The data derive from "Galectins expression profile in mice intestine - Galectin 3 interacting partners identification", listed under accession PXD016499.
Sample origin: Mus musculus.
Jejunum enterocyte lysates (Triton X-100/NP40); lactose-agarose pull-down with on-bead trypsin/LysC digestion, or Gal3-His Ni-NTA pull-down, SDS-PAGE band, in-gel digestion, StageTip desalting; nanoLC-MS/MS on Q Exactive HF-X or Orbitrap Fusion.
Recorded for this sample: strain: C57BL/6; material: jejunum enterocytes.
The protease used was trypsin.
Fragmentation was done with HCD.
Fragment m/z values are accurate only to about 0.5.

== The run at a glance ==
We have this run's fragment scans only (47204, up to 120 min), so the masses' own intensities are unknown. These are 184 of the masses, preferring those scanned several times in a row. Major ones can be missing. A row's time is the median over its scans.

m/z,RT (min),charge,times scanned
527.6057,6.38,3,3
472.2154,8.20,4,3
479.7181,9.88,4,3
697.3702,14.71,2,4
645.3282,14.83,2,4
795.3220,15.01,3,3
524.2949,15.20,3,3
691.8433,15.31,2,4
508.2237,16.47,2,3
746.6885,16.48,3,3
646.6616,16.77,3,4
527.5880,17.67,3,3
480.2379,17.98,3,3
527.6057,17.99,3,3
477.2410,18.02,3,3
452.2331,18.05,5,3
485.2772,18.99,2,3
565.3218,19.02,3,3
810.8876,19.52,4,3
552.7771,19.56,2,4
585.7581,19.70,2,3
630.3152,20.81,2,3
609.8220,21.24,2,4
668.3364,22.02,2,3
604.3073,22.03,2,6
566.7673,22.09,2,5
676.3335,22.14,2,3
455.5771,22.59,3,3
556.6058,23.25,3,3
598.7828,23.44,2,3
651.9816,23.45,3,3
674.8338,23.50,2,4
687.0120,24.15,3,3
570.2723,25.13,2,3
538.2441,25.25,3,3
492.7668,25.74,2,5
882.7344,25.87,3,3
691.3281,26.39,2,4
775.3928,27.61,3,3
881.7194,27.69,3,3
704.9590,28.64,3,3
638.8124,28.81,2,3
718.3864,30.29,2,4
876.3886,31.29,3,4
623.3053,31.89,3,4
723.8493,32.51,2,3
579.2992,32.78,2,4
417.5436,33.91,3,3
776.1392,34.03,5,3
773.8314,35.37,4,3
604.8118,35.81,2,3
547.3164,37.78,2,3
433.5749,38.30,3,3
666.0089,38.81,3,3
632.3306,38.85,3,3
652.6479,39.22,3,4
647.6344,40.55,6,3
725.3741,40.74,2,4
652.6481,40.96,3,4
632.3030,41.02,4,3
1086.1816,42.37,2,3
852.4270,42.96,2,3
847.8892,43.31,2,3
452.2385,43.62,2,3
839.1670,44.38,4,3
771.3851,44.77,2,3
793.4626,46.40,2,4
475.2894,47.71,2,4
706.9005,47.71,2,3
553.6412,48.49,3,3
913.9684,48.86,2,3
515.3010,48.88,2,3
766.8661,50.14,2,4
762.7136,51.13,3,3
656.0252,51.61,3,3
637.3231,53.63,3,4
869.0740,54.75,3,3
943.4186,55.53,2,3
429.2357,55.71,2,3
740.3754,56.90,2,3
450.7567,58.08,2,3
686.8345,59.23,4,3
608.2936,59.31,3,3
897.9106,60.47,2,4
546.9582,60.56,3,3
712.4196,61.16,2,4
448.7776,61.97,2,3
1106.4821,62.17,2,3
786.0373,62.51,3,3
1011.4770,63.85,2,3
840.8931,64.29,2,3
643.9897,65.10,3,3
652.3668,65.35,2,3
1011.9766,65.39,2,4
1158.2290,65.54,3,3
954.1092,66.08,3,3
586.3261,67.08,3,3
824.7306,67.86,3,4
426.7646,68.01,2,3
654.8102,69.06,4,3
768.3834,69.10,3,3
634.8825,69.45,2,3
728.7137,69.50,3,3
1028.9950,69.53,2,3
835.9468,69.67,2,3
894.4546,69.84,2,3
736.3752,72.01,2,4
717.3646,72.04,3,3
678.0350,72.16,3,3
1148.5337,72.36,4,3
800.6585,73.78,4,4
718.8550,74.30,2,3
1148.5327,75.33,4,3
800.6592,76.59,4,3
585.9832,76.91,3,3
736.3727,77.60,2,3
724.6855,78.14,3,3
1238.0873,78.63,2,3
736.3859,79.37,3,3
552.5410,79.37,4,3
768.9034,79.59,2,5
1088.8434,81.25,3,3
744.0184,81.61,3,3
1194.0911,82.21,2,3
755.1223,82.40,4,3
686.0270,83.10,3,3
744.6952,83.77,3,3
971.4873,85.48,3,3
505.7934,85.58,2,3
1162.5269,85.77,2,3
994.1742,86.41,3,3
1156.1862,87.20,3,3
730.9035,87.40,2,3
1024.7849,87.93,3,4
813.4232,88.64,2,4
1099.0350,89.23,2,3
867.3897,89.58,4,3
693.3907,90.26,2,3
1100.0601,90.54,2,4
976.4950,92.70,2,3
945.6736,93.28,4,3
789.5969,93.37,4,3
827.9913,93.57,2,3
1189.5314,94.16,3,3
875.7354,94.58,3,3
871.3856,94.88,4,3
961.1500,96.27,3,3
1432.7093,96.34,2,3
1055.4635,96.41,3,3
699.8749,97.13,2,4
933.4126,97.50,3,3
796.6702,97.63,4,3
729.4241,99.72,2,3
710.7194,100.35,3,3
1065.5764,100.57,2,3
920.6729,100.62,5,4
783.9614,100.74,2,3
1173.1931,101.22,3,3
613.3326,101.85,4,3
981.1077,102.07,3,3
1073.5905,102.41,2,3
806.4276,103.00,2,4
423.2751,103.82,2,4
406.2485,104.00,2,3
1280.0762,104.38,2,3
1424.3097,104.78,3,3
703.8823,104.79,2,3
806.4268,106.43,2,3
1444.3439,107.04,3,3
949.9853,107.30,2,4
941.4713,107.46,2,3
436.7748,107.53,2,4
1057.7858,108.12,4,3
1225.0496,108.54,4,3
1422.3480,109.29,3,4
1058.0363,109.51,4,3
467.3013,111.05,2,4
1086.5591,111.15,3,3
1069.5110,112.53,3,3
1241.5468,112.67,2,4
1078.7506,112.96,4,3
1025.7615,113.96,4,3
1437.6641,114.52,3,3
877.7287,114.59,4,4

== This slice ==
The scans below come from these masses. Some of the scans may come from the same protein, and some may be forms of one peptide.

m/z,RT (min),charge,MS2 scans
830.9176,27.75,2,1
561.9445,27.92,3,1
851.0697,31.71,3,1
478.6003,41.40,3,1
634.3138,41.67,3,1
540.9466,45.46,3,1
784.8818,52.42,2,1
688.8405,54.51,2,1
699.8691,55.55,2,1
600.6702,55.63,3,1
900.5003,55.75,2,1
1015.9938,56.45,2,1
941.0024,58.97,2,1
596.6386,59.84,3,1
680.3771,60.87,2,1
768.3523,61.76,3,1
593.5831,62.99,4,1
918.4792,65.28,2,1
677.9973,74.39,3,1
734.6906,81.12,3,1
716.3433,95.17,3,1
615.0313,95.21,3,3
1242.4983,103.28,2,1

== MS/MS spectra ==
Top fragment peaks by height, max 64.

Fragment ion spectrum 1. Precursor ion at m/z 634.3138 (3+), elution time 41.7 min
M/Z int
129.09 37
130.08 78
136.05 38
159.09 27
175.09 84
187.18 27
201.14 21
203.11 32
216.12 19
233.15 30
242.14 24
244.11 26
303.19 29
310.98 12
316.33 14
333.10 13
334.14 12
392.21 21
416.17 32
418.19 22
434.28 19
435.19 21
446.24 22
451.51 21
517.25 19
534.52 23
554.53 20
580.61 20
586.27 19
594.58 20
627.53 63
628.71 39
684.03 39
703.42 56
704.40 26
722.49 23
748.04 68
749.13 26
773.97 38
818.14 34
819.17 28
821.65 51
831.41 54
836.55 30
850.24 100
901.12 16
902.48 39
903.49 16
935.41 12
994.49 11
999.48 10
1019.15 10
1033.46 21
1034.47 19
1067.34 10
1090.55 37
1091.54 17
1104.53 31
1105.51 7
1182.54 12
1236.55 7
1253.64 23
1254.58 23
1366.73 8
Fragment assignments: 303.19: y2, 418.19: y3, 703.42: y6, 831.41: y7, 416.17: y7^2+, 902.48: y8, 1033.46: y9, 1090.55: y10, 1253.64: y11, 627.53: y11^2+, 1366.73: y12, 684.03: y12^2+, 748.04: y14^2+, 821.65: y15^2+, 850.24: y16^2+, 203.11: b2, 435.19: b9^2+, 999.48: b10, 129.09: y1-H2O, 130.08: y1-NH3, 1236.55: y11-NH3, 242.14: b3-H2O, 446.24: b5-H2O, 175.09: a2, 517.25: y9^2+ or b6-H2O, 136.05: imm Y, 704.40: y6 M+1, 903.49: y8 M+1, 1091.54: y10 M+1
Likeliest peptide: TTGM[Oxidation]GAIYGMAQATIDRK (prob. 0.99)

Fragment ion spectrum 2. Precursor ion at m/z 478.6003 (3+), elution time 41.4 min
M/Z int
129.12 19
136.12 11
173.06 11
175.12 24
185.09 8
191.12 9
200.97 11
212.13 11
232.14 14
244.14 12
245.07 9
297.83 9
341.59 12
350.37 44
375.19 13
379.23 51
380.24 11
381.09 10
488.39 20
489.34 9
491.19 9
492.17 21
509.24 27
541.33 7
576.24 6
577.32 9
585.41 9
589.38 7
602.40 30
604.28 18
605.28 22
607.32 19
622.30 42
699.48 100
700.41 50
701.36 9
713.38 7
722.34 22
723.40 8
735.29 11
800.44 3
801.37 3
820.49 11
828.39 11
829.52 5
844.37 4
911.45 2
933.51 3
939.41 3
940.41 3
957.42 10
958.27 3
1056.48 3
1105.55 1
Fragment assignments: 175.12: y1, 375.19: y3, 488.39: y4, 602.40: y5, 699.48: y6, 350.37: y6^2+, 191.12: b3^2+, 509.24: b4, 622.30: b5, 735.29: b6, 491.19: b4-H2O, 492.17: b4-NH3, 604.28: b5-H2O, 605.28: b5-NH3, 700.41: y6 M+1
Likeliest peptide: QHDQLLPNLTVR (prob. 0.99)

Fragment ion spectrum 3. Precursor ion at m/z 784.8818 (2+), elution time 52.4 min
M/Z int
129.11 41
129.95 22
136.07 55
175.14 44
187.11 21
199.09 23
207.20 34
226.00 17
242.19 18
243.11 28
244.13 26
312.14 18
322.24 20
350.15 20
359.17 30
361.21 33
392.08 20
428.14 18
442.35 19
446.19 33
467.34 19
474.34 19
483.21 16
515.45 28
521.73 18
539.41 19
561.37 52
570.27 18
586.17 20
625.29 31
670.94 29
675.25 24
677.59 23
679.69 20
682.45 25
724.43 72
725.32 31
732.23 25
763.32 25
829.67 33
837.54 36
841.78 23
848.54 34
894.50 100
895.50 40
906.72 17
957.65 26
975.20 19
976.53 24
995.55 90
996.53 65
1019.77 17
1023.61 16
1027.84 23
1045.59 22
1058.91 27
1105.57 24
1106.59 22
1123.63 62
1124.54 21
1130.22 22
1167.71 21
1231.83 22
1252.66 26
Fragment assignments: 361.21: y3, 474.34: y4, 561.37: y5, 724.43: y6, 837.54: y7, 894.50: y8, 995.55: y9, 1123.63: y10, 1252.66: y11, 446.19: b4, 675.25: b6, 732.23: b7, 1105.57: y10-H2O, 428.14: b4-H2O, 175.14: y1 or a2, 136.07: imm Y, 725.32: y6 M+1, 895.50: y8 M+1, 996.53: y9 M+1, 1124.54: y10 M+1
Likeliest peptide: DSNEQTGLYSLSVR (prob. 0.99)

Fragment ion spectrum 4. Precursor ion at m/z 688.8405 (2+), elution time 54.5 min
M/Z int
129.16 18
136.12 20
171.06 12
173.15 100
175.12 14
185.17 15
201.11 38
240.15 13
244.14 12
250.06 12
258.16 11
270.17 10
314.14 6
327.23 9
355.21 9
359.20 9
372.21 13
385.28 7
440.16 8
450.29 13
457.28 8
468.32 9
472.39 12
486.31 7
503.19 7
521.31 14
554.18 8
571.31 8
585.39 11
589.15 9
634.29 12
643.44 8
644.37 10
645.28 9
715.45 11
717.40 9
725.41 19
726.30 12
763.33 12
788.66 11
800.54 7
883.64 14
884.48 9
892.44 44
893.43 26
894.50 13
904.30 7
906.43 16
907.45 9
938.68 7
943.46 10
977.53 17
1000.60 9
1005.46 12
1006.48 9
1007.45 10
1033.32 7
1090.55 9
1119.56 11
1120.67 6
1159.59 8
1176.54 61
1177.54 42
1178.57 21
Fragment assignments: 250.06: y2, 450.29: y4, 521.31: y5, 634.29: y6, 763.33: y7, 892.44: y8, 1005.46: y9, 1119.56: y10, 1176.54: y11, 201.11: b2, 258.16: b3, 372.21: b4, 129.16: y1-H2O, 1159.59: y11-NH3, 240.15: b3-H2O, 355.21: b4-NH3, 468.32: b5-NH3, 725.41: b7-H2O, 173.15: a2, 457.28: a5, 893.43: y8 M+1, 1006.48: y9 M+1, 1120.67: y10 M+1, 1177.54: y11 M+1
Likeliest peptide: TVGNIEELAAECK (prob. 0.90)

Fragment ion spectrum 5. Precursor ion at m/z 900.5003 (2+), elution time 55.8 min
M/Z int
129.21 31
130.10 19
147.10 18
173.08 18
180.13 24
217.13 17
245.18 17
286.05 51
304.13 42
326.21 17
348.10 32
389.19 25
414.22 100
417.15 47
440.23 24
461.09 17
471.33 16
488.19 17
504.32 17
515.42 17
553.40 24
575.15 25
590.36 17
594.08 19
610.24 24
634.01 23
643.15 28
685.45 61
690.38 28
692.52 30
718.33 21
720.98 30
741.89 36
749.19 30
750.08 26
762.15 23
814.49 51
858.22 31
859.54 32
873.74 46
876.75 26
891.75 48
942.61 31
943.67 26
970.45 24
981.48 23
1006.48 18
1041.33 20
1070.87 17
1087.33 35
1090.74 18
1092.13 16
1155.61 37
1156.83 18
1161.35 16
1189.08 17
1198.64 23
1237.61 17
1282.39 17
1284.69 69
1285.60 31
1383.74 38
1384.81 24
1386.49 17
Fragment assignments: 147.10: y1, 414.22: y4, 515.42: y5, 685.45: y7, 942.61: y9, 1155.61: y11, 1284.69: y12, 1383.74: y13, 692.52: y13^2+, 749.19: y14^2+, 814.49: y15^2+, 173.08: b2, 304.13: b3, 417.15: b4, 286.05: b3-H2O, 970.45: b9-NH3, 389.19: a4, 488.19: a5, 891.75: precursor-H2O^2+, 1384.81: y13 M+1
Likeliest peptide: ATMLVENVEKGLTPGLK (prob. 0.99)

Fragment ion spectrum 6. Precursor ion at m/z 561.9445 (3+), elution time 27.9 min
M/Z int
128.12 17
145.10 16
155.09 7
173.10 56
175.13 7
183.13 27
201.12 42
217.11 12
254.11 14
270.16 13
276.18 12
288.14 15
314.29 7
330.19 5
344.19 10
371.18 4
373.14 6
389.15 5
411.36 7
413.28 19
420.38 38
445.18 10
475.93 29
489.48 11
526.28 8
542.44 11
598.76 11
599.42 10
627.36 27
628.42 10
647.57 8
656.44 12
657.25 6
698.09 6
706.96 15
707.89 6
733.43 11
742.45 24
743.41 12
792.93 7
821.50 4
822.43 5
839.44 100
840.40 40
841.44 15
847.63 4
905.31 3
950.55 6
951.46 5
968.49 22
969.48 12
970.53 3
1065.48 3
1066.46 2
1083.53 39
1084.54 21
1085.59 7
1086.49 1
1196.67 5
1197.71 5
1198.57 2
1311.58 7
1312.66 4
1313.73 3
Fragment assignments: 175.13: y1, 145.10: y2^2+, 344.19: y6^2+, 1083.53: y10, 542.44: y10^2+, 706.96: y13^2+, 742.45: y14^2+, 201.12: b2, 371.18: b4, 373.14: y3-NH3, 1065.48: y10-H2O, 733.43: y14-H2O^2+, 183.13: b2-H2O, 254.11: b3-H2O, 173.10: a2, 1066.46: y10-H2O M+1, 1084.54: y10 M+1
Likeliest peptide: EAAVETLAPDEPATNR (prob. 0.98)

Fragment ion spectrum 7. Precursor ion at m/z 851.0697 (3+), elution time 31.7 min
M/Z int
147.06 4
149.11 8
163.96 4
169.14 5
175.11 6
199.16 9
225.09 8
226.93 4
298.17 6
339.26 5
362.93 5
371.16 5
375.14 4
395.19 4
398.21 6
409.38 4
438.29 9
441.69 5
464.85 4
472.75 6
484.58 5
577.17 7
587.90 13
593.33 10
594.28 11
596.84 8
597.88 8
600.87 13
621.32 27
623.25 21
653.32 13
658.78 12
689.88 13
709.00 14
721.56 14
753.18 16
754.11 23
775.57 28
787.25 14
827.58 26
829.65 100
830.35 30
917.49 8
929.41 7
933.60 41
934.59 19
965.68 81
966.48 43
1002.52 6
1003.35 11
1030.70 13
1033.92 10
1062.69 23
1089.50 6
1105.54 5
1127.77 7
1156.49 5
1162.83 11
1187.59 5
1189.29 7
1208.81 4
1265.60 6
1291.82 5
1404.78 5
Fragment assignments: 175.11: y1, 375.14: y3, 596.84: y9^2+, 653.32: y10^2+, 753.18: y12^2+, 965.68: y16^2+, 1033.92: y17^2+, 689.88: y17^3+, 1062.69: y18^2+, 1162.83: y20^2+, 775.57: y20^3+, 298.17: b3, 621.32: b6, 623.25: b12^2+, 409.38: b4-H2O, 199.16: a2, 593.33: a6, 709.00: y18^3+ or y11-H2O^2+
Likeliest peptide: LLAEGHPDPDAELQRM[Oxidation]EQEAER selected as M+1 (prob. 0.90)

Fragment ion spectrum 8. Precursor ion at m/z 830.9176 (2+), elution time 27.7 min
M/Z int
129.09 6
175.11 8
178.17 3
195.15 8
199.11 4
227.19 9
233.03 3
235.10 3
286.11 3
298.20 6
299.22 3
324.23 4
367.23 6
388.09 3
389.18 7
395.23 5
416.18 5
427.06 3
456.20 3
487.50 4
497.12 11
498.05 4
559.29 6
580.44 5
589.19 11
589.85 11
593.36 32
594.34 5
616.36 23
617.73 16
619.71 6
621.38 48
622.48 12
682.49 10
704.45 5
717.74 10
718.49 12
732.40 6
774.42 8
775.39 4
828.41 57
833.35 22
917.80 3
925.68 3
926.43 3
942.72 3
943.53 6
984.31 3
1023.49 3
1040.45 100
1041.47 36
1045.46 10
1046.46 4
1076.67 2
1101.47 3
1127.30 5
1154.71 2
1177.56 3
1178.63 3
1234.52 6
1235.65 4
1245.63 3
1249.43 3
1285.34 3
Fragment assignments: 175.11: y1, 416.18: y3, 616.36: y5, 828.41: y7, 943.53: y8, 1040.45: y9, 1177.56: y10, 589.19: y10^2+, 1234.52: y11, 617.73: y11^2+, 682.49: y12^2+, 717.74: y13^2+, 774.42: y14^2+, 227.19: b2, 298.20: b3, 621.38: b6, 718.49: b7, 833.35: b8, 1045.46: b10, 1245.63: b12, 286.11: y2-NH3, 926.43: y8-NH3, 1023.49: y9-NH3, 199.11: a2, 456.20: a5, 593.36: a6, 622.48: b6 M+1, 1041.47: y9 M+1, 1046.46: b10 M+1, 1235.65: y11 M+1
Likeliest peptide: LLAEGHPDPDAELQR (prob. 0.99)

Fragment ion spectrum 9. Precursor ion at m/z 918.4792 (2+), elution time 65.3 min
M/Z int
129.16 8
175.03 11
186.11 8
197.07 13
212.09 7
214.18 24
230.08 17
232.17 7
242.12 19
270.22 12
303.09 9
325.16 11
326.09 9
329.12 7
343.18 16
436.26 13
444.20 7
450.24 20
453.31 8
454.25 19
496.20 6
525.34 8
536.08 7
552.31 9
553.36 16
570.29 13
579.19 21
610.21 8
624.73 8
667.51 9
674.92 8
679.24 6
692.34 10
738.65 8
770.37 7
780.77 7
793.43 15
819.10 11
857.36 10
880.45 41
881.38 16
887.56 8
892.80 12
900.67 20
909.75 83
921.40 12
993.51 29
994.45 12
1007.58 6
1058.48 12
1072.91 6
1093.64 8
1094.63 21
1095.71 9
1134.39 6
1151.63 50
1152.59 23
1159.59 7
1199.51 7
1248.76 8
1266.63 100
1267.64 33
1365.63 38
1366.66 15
Fragment assignments: 175.03: y1, 303.09: y2, 450.24: y3, 579.19: y4, 692.34: y5, 793.43: y6, 880.45: y7, 993.51: y8, 1094.63: y9, 1151.63: y10, 1266.63: y11, 1365.63: y12, 242.12: b2, 343.18: b3, 570.29: b5, 1248.76: y11-H2O, 325.16: b3-H2O, 453.31: b4-H2O, 454.25: b4-NH3, 552.31: b5-H2O, 553.36: b5-NH3, 214.18: a2, 909.75: precursor-H2O^2+, 881.38: y7 M+1, 994.45: y8 M+1, 1095.71: y9 M+1, 1152.59: y10 M+1, 1267.64: y11 M+1, 1366.66: y12 M+1
Likeliest peptide: QLTQVDGTLSTIEFQR (prob. 0.99)

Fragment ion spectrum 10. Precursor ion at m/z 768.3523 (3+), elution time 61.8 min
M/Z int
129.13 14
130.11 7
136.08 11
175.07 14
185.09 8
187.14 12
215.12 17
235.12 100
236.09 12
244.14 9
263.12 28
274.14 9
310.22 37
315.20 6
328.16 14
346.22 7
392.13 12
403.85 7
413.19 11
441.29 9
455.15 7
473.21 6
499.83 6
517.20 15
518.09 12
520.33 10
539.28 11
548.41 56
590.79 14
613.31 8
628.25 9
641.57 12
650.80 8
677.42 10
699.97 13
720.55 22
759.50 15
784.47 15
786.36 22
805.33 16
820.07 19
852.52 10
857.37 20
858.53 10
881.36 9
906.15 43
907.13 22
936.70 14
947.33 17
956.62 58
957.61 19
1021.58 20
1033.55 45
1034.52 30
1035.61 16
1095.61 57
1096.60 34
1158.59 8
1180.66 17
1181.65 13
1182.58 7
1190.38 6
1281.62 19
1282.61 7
Fragment assignments: 244.14: y4^2+, 677.42: y6, 1033.55: y9, 1180.66: y10, 590.79: y10^2+, 1281.62: y11, 641.57: y11^2+, 720.55: y13^2+, 784.47: y15^2+, 820.07: y16^2+, 906.15: y18^2+, 956.62: y19^2+, 263.12: b2, 392.13: b3, 129.13: y1-H2O, 235.12: a2, 1034.52: y9 M+1, 1181.65: y10 M+1, 1282.61: y11 M+1
Likeliest peptide: DFETGDAGASATFPMQCSALRK (prob. 0.90)

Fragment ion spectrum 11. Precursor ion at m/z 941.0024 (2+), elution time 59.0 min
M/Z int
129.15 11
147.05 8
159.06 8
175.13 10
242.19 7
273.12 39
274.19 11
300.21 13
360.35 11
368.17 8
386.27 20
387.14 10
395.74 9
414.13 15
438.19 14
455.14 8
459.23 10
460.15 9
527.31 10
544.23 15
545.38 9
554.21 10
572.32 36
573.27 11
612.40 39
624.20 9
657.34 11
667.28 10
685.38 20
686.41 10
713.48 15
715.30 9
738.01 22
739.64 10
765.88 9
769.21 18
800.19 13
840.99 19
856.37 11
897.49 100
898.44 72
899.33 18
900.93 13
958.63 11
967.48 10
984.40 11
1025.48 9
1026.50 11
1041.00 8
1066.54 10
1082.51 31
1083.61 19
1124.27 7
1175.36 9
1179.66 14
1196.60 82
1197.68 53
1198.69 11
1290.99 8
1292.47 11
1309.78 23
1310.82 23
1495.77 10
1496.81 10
Fragment assignments: 175.13: y1, 274.19: y2, 612.40: y5, 713.48: y6, 897.49: y8, 1025.48: y9, 1082.51: y10, 1196.60: y11, 1309.78: y12, 1495.77: y13, 273.12: b3, 386.27: b4, 572.32: b5, 685.38: b6, 856.37: b8, 984.40: b9, 1179.66: y11-NH3, 368.17: b4-H2O, 554.21: b5-H2O, 667.28: b6-H2O, 967.48: b9-NH3, 544.23: a5, 657.34: a6, 159.06: imm W, 573.27: b5 M+1, 686.41: b6 M+1, 898.44: y8 M+1, 1083.61: y10 M+1, 1197.68: y11 M+1, 1310.82: y12 M+1, 1496.81: y13 M+1
Likeliest peptide: SGQIWINGQPSTPQLVR (prob. 0.99)

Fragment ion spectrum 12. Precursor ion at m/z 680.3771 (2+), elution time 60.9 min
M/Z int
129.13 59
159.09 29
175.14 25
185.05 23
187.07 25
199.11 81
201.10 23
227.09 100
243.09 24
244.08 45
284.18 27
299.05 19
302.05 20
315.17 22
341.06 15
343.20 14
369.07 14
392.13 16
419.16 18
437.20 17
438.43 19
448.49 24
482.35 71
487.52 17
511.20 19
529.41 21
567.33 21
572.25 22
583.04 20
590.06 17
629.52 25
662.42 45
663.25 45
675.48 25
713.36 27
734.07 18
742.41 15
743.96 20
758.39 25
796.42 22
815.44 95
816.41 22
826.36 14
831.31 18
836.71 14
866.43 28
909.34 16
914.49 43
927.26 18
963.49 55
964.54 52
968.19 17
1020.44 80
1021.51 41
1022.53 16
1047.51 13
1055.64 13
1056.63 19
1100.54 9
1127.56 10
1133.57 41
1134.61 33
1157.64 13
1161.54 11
Fragment assignments: 175.14: y1, 662.42: y5, 866.43: y7, 963.49: y8, 482.35: y8^2+, 1020.44: y9, 1133.57: y10, 567.33: y10^2+, 227.09: b2, 199.11: a2, 1157.64: a11, 1021.51: y9 M+1, 1134.61: y10 M+1
Likeliest peptide: LLLGPCTPVQYR (prob. 0.90)

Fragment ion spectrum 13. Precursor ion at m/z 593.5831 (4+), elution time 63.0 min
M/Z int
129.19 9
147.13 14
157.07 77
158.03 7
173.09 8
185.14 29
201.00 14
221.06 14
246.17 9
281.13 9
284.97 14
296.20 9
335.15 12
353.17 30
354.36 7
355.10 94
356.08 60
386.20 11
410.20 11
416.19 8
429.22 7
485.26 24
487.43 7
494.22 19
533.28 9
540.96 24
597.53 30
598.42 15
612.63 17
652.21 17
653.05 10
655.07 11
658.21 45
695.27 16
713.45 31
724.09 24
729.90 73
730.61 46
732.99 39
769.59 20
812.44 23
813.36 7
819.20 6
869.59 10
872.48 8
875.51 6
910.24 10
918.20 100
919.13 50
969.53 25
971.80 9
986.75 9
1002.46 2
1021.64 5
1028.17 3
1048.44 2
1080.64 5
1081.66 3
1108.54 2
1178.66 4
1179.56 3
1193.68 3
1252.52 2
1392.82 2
Fragment assignments: 147.13: y1, 246.17: y2, 416.19: y4, 487.43: y5, 713.45: y7, 1080.64: y10, 1193.68: y11, 597.53: y11^2+, 655.07: y12^2+, 769.59: y14^2+, 819.20: y15^2+, 918.20: y17^2+, 612.63: y17^3+, 986.75: y18^2+, 658.21: y18^3+, 729.90: y20^3+, 185.14: b2, 1178.66: b11, 129.19: y1-H2O, 969.53: b18-H2O^2+, 157.07: a2, 869.59: y8 or y16^2+, 1081.66: y10 M+1, 1179.56: b11 M+1
Likeliest peptide: ALSQHPTVNDDLPNRIIAGLVK (prob. 0.99)

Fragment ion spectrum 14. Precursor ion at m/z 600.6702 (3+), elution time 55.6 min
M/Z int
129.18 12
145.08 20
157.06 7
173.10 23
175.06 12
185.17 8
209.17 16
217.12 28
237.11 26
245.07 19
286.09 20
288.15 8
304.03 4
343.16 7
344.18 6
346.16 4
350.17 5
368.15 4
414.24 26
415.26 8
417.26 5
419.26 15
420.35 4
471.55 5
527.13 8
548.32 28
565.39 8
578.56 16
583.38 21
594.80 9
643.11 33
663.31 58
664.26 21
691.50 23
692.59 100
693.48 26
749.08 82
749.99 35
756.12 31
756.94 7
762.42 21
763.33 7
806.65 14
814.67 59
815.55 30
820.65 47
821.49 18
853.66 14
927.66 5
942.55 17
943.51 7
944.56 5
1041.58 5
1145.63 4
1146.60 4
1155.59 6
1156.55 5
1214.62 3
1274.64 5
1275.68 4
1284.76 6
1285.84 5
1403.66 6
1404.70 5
The same neutral mass as scan 5, at another charge and at about the same time. Recurring here: scan 5's b3, b4, y4, y9, y12, y13^2+, y14^2+ and y15^2+.
Fragment assignments: 414.24: y4, 343.16: y7^2+, 942.55: y9, 1041.58: y10, 578.56: y11^2+, 1284.76: y12, 643.11: y12^2+, 692.59: y13^2+, 749.08: y14^2+, 814.67: y15^2+, 173.10: b2, 304.03: b3, 417.26: b4, 209.17: b4^2+, 129.18: y1-H2O, 286.09: b3-H2O, 145.08: a2, 594.80: precursor-H2O^3+, 415.26: y4 M+1, 943.51: y9 M+1
Likeliest peptide: ATMLVENVEKGLTPGLK (prob. 0.99)

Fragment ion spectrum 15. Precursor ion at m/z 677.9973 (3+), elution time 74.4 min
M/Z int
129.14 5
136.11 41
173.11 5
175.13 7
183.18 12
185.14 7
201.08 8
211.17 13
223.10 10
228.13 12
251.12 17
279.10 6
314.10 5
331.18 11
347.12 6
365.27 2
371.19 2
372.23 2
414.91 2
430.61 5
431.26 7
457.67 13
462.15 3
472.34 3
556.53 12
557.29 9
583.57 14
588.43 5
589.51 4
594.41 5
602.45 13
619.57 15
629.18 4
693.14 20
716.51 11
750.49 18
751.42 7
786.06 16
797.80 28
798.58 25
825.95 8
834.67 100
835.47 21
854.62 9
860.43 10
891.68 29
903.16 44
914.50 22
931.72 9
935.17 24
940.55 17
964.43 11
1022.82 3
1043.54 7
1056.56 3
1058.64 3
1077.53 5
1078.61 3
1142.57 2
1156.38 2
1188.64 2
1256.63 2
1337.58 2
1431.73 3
Fragment assignments: 175.13: y1, 331.18: y2, 860.43: y7, 619.57: y10^2+, 693.14: y11^2+, 750.49: y12^2+, 786.06: y13^2+, 834.67: y14^2+, 891.68: y15^2+, 935.17: y16^2+, 251.12: b2, 365.27: b3, 183.18: b3^2+, 462.15: b4, 314.10: y2-NH3, 1056.56: y9-H2O, 347.12: b3-H2O, 223.10: a2, 136.11: imm Y
Likeliest peptide: YSNPADFYVDLTSIDRR (prob. 0.99)

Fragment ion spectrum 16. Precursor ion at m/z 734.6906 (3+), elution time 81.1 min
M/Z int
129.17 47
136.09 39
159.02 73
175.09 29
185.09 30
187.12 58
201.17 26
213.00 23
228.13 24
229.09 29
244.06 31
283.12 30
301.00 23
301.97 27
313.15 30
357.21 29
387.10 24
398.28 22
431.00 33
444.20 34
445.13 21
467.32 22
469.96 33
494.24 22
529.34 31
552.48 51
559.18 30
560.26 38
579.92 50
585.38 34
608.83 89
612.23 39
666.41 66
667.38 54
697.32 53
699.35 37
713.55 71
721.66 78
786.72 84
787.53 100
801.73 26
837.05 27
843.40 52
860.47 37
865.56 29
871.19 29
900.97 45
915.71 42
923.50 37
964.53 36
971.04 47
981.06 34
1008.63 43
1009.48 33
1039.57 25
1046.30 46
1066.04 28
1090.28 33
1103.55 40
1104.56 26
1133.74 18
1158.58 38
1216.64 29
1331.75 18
Fragment assignments: 175.09: y1, 560.26: y5, 697.32: y6, 860.47: y7, 1046.30: y8, 1103.55: y9, 1216.64: y10, 608.83: y10^2+, 1331.75: y11, 666.41: y11^2+, 786.72: y13^2+, 843.40: y14^2+, 900.97: y15^2+, 1008.63: y18^2+, 1066.04: y19^2+, 187.12: b2, 244.06: b3, 301.00: b4, 871.19: b9, 612.23: b7-H2O, 136.09: imm Y, 159.02: imm W, 1104.56: y9 M+1
Likeliest peptide: ADGGTDLLQDLGWYHGNLTR (prob. 0.99)

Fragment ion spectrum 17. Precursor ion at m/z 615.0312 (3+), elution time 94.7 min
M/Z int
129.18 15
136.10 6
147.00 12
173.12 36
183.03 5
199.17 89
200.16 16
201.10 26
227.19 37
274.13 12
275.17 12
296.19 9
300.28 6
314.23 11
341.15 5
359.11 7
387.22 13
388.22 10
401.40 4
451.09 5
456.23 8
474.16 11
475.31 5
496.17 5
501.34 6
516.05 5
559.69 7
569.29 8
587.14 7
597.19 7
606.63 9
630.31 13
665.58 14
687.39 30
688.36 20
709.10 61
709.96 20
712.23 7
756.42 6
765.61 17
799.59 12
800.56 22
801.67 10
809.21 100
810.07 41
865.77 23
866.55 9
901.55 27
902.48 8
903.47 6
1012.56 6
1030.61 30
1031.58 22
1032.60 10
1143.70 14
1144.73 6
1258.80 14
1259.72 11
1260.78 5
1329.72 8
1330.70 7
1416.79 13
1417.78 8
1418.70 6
Fragment assignments: 147.00: y1, 275.17: y2, 501.34: y4, 687.39: y6, 800.56: y7, 901.55: y8, 1030.61: y9, 516.05: y9^2+, 1143.70: y10, 1258.80: y11, 1329.72: y12, 665.58: y12^2+, 1416.79: y13, 709.10: y13^2+, 765.61: y14^2+, 809.21: y15^2+, 865.77: y16^2+, 227.19: b2, 314.23: b3, 1012.56: y9-H2O, 756.42: y14-H2O^2+, 296.19: b3-H2O, 199.17: a2, 630.31: y5 or y11^2+, 801.67: y7 M+1, 902.48: y8 M+1, 1031.58: y9 M+1, 1144.73: y10 M+1, 1259.72: y11 M+1, 1330.70: y12 M+1, 1417.78: y13 M+1
Likeliest peptide: ILSISADIETIGEILKK (prob. 0.99)

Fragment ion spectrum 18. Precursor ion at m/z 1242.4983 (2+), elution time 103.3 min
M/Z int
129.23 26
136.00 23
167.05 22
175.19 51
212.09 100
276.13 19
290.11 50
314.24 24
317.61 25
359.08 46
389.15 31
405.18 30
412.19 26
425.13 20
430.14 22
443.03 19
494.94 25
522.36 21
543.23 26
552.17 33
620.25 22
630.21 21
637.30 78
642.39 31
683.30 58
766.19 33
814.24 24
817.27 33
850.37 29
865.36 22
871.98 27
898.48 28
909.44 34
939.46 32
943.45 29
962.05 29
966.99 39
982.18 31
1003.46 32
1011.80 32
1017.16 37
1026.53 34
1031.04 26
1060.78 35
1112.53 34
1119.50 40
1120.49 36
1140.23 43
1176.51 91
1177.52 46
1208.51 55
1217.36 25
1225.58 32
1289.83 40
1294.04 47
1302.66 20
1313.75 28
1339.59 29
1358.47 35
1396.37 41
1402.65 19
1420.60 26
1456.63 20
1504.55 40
Fragment assignments: 175.19: y1, 290.11: y2, 405.18: y3, 552.17: y4, 683.30: y5, 814.24: y6, 1119.50: y9, 1176.51: y10, 1339.59: y11, 982.18: y16^2+, 212.09: b2, 359.08: b3, 522.36: b4, 637.30: b5, 766.19: b6, 620.25: b5-NH3, 850.37: b7-NH3, 136.00: imm Y, 1177.52: y10 M+1
Likeliest peptide: PNFYDETYDYGGFTMMFDDR (prob. 0.99)

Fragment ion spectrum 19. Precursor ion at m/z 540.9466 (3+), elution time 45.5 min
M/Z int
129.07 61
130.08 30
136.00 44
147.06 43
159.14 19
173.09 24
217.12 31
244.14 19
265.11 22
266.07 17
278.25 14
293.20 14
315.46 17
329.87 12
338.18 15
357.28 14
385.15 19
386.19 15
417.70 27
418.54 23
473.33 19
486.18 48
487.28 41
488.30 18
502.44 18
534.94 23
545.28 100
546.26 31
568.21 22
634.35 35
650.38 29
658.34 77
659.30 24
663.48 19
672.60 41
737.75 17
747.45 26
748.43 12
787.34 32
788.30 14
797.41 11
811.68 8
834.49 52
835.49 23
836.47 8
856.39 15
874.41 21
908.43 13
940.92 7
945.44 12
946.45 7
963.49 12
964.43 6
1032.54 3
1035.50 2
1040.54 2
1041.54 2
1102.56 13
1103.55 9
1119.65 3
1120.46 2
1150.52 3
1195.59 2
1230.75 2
Fragment assignments: 147.06: y1, 278.25: y2, 634.35: y5, 747.45: y6, 834.49: y7, 417.70: y7^2+, 963.49: y8, 545.28: b5, 658.34: b6, 329.87: b6^2+, 787.34: b7, 874.41: b8, 1102.56: b10, 1230.75: b11, 672.60: b12^2+, 737.75: b13^2+, 129.07: y1-H2O, 473.33: y8-H2O^2+, 385.15: b7-H2O^2+, 856.39: b8-H2O, 663.48: b12-H2O^2+, 244.14: a2, 534.94: precursor-H2O^3+, 546.26: b5 M+1, 659.30: b6 M+1, 748.43: y6 M+1, 788.30: b7 M+1, 835.49: y7 M+1, 964.43: y8 M+1, 1103.55: b10 M+1
Likeliest peptide: DRGTDLESLDKLMK (prob. 0.99)

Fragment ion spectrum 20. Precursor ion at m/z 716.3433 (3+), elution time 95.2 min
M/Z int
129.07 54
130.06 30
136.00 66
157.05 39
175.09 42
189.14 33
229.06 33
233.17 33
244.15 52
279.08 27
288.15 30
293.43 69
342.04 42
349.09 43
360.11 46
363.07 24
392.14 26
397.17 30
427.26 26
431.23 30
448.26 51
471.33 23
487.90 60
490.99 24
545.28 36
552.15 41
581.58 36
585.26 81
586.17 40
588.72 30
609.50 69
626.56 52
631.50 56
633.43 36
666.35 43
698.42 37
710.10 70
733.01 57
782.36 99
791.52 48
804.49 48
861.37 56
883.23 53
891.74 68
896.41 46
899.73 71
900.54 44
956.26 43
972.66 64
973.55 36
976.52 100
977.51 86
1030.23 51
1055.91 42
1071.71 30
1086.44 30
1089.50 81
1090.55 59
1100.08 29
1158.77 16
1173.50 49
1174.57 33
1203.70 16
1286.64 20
Fragment assignments: 175.09: y1, 349.09: y3, 448.26: y4, 585.26: y5, 861.37: y7, 487.90: y8^2+, 1089.50: y9, 545.28: y9^2+, 782.36: b6, 392.14: b6^2+, 1173.50: b9, 1286.64: b10, 157.05: y1-H2O, 189.14: a2, 431.23: y7^2+ or y4-NH3, 136.00: imm Y, 586.17: y5 M+1, 1090.55: y9 M+1, 1174.57: b9 M+1
Likeliest peptide: ESRFDFIYDLFEHVSSR (prob. 0.99)

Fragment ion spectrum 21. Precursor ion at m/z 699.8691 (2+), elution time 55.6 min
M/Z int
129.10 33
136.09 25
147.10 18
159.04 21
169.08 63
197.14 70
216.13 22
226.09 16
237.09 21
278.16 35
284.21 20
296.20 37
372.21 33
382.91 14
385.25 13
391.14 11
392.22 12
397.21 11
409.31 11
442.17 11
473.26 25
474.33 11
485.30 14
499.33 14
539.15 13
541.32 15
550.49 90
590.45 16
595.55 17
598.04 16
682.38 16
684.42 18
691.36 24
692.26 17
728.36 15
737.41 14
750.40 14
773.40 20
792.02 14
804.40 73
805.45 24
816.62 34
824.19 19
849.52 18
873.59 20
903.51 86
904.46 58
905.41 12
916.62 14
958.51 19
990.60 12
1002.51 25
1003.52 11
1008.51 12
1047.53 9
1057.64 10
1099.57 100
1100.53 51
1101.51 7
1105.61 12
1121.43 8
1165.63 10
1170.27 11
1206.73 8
Fragment assignments: 147.10: y1, 372.21: y3, 473.26: y4, 804.40: y7, 903.51: y8, 1002.51: y9, 1099.57: y10, 550.49: y10^2+, 397.21: b4, 129.10: y1-H2O, 169.08: b2-H2O, 159.04: a2, 805.45: y7 M+1, 904.46: y8 M+1, 1003.52: y9 M+1, 1100.53: y10 M+1
Likeliest peptide: ADIPVVICDTPQK (prob. 0.90)

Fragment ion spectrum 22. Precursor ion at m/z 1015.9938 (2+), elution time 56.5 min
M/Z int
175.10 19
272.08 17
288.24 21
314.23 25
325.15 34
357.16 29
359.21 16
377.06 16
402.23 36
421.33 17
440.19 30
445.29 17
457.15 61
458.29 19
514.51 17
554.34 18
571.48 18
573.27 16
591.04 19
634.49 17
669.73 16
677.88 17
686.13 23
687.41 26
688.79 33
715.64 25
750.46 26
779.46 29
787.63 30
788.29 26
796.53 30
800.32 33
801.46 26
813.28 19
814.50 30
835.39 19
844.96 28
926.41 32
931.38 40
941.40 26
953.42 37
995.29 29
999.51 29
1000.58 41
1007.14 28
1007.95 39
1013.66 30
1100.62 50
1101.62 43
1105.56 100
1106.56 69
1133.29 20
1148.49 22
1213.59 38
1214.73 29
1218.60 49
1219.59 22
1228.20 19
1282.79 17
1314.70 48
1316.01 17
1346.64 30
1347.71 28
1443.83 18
Fragment assignments: 175.10: y1, 288.24: y2, 359.21: y3, 931.38: y8, 1105.56: y10, 1218.60: y11, 1346.64: y12, 844.96: y15^2+, 272.08: b3, 457.15: b5, 554.34: b6, 813.28: b8, 926.41: b9, 1100.62: b11, 325.15: b4-H2O, 440.19: b5-NH3, 1007.14: precursor-H2O^2+, 1007.95: precursor-NH3^2+, 458.29: b5 M+1, 1101.62: b11 M+1, 1106.56: y10 M+1, 1219.59: y11 M+1, 1347.71: y12 M+1
Likeliest peptide: SPSANPMQISSTDNELAIR (prob. 0.99)

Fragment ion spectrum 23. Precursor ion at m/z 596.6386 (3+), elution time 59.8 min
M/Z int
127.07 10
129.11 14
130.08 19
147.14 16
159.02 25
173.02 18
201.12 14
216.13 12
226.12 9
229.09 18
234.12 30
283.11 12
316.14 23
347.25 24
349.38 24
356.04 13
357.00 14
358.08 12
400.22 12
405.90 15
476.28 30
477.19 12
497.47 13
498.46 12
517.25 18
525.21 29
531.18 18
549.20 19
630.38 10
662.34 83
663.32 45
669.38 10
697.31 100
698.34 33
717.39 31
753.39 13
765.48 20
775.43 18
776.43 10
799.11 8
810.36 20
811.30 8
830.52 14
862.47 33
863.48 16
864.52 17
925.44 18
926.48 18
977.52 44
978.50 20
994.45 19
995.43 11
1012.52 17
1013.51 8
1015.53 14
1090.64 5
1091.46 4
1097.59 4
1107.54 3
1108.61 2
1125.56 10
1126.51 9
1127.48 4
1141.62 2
Fragment assignments: 147.14: y1, 349.38: y3, 549.20: y5, 662.34: y6, 525.21: y14^3+, 830.52: y15^2+, 216.13: b2, 630.38: b6, 864.52: b8, 129.11: y1-H2O, 130.08: y1-NH3, 316.14: a3 or b6^2+, 531.18: y5-H2O or a5, 775.43: b7-H2O or y7-H2O, 977.52: b9-H2O or y9-H2O, 663.32: y6 M+1
Likeliest peptide: KSKSQAYAMMLSLSDK (prob. 0.98)

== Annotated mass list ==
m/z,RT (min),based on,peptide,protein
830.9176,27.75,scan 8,LLAEGHPDPDAELQR,Rbm25
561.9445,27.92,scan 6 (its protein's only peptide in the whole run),EAAVETLAPDEPATNR,Tusc1 (rests on one peptide)
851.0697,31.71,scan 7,LLAEGHPDPDAELQRM[Oxidation]EQEAER selected as M+1,Rbm25
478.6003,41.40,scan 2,QHDQLLPNLTVR,Abcg8
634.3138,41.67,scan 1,TTGM[Oxidation]GAIYGMAQATIDRK,Sgpl1
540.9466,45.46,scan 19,DRGTDLESLDKLMK,Yme1l1
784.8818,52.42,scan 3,DSNEQTGLYSLSVR,Dapp1
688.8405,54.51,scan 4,TVGNIEELAAECK,Dhrs11
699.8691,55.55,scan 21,ADIPVVICDTPQK,Acsl5
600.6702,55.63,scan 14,ATMLVENVEKGLTPGLK,Acsl5
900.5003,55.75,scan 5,ATMLVENVEKGLTPGLK,Acsl5
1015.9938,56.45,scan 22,SPSANPMQISSTDNELAIR,Cubn
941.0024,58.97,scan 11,SGQIWINGQPSTPQLVR,Abcg8
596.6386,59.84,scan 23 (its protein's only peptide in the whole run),KSKSQAYAMMLSLSDK,Mecom (rests on one peptide)
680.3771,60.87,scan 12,LLLGPCTPVQYR,Fmo5
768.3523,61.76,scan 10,DFETGDAGASATFPMQCSALRK,Eif5a
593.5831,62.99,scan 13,ALSQHPTVNDDLPNRIIAGLVK,Fmo5
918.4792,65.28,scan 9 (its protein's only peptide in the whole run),QLTQVDGTLSTIEFQR,Chmp4c (rests on one peptide)
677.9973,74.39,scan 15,YSNPADFYVDLTSIDRR,Abcg8
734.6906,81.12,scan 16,ADGGTDLLQDLGWYHGNLTR,Dapp1
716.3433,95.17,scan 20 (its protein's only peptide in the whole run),ESRFDFIYDLFEHVSSR,Myo10 (rests on one peptide)
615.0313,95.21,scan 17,ILSISADIETIGEILKK,Hnrnpk
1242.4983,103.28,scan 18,PNFYDETYDYGGFTMMFDDR,Hnrnpk

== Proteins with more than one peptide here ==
- Scans 2, 11 and 15: 3 peptides of ATP-binding cassette sub-family G member 8 (Abcg8, Q9DBM0). These scans cover residues 130-146, 154-165 and 315-331 of its 673 residues.
- Scans 3 and 16: 2 peptides of Dual adapter for phosphotyrosine and 3-phosphotyrosine and 3-phosphoinositide (Dapp1, Q9QXT1). These scans cover residues 23-42 and 62-75 of its 280 residues.
- Scans 5, 14 and 21: 2 peptides of Long-chain-fatty-acid--CoA ligase 5 (Acsl5, Q8JZR0). These scans cover residues 178-207 of its 683 residues.
- Scans 7 and 8: 2 peptides of RNA-binding protein 25 (Rbm25, B2RY56). These scans cover residues 545-566 of its 838 residues.
- Scans 12 and 13: 2 peptides of Flavin-containing monooxygenase 5 (Fmo5, P97872). These scans cover residues 278-299 and 463-474 of its 533 residues.
- Scans 17 and 18: 2 peptides of Heterogeneous nuclear ribonucleoprotein K (Hnrnpk, P61979). These scans cover residues 87-103 and 227-246 of its 463 residues.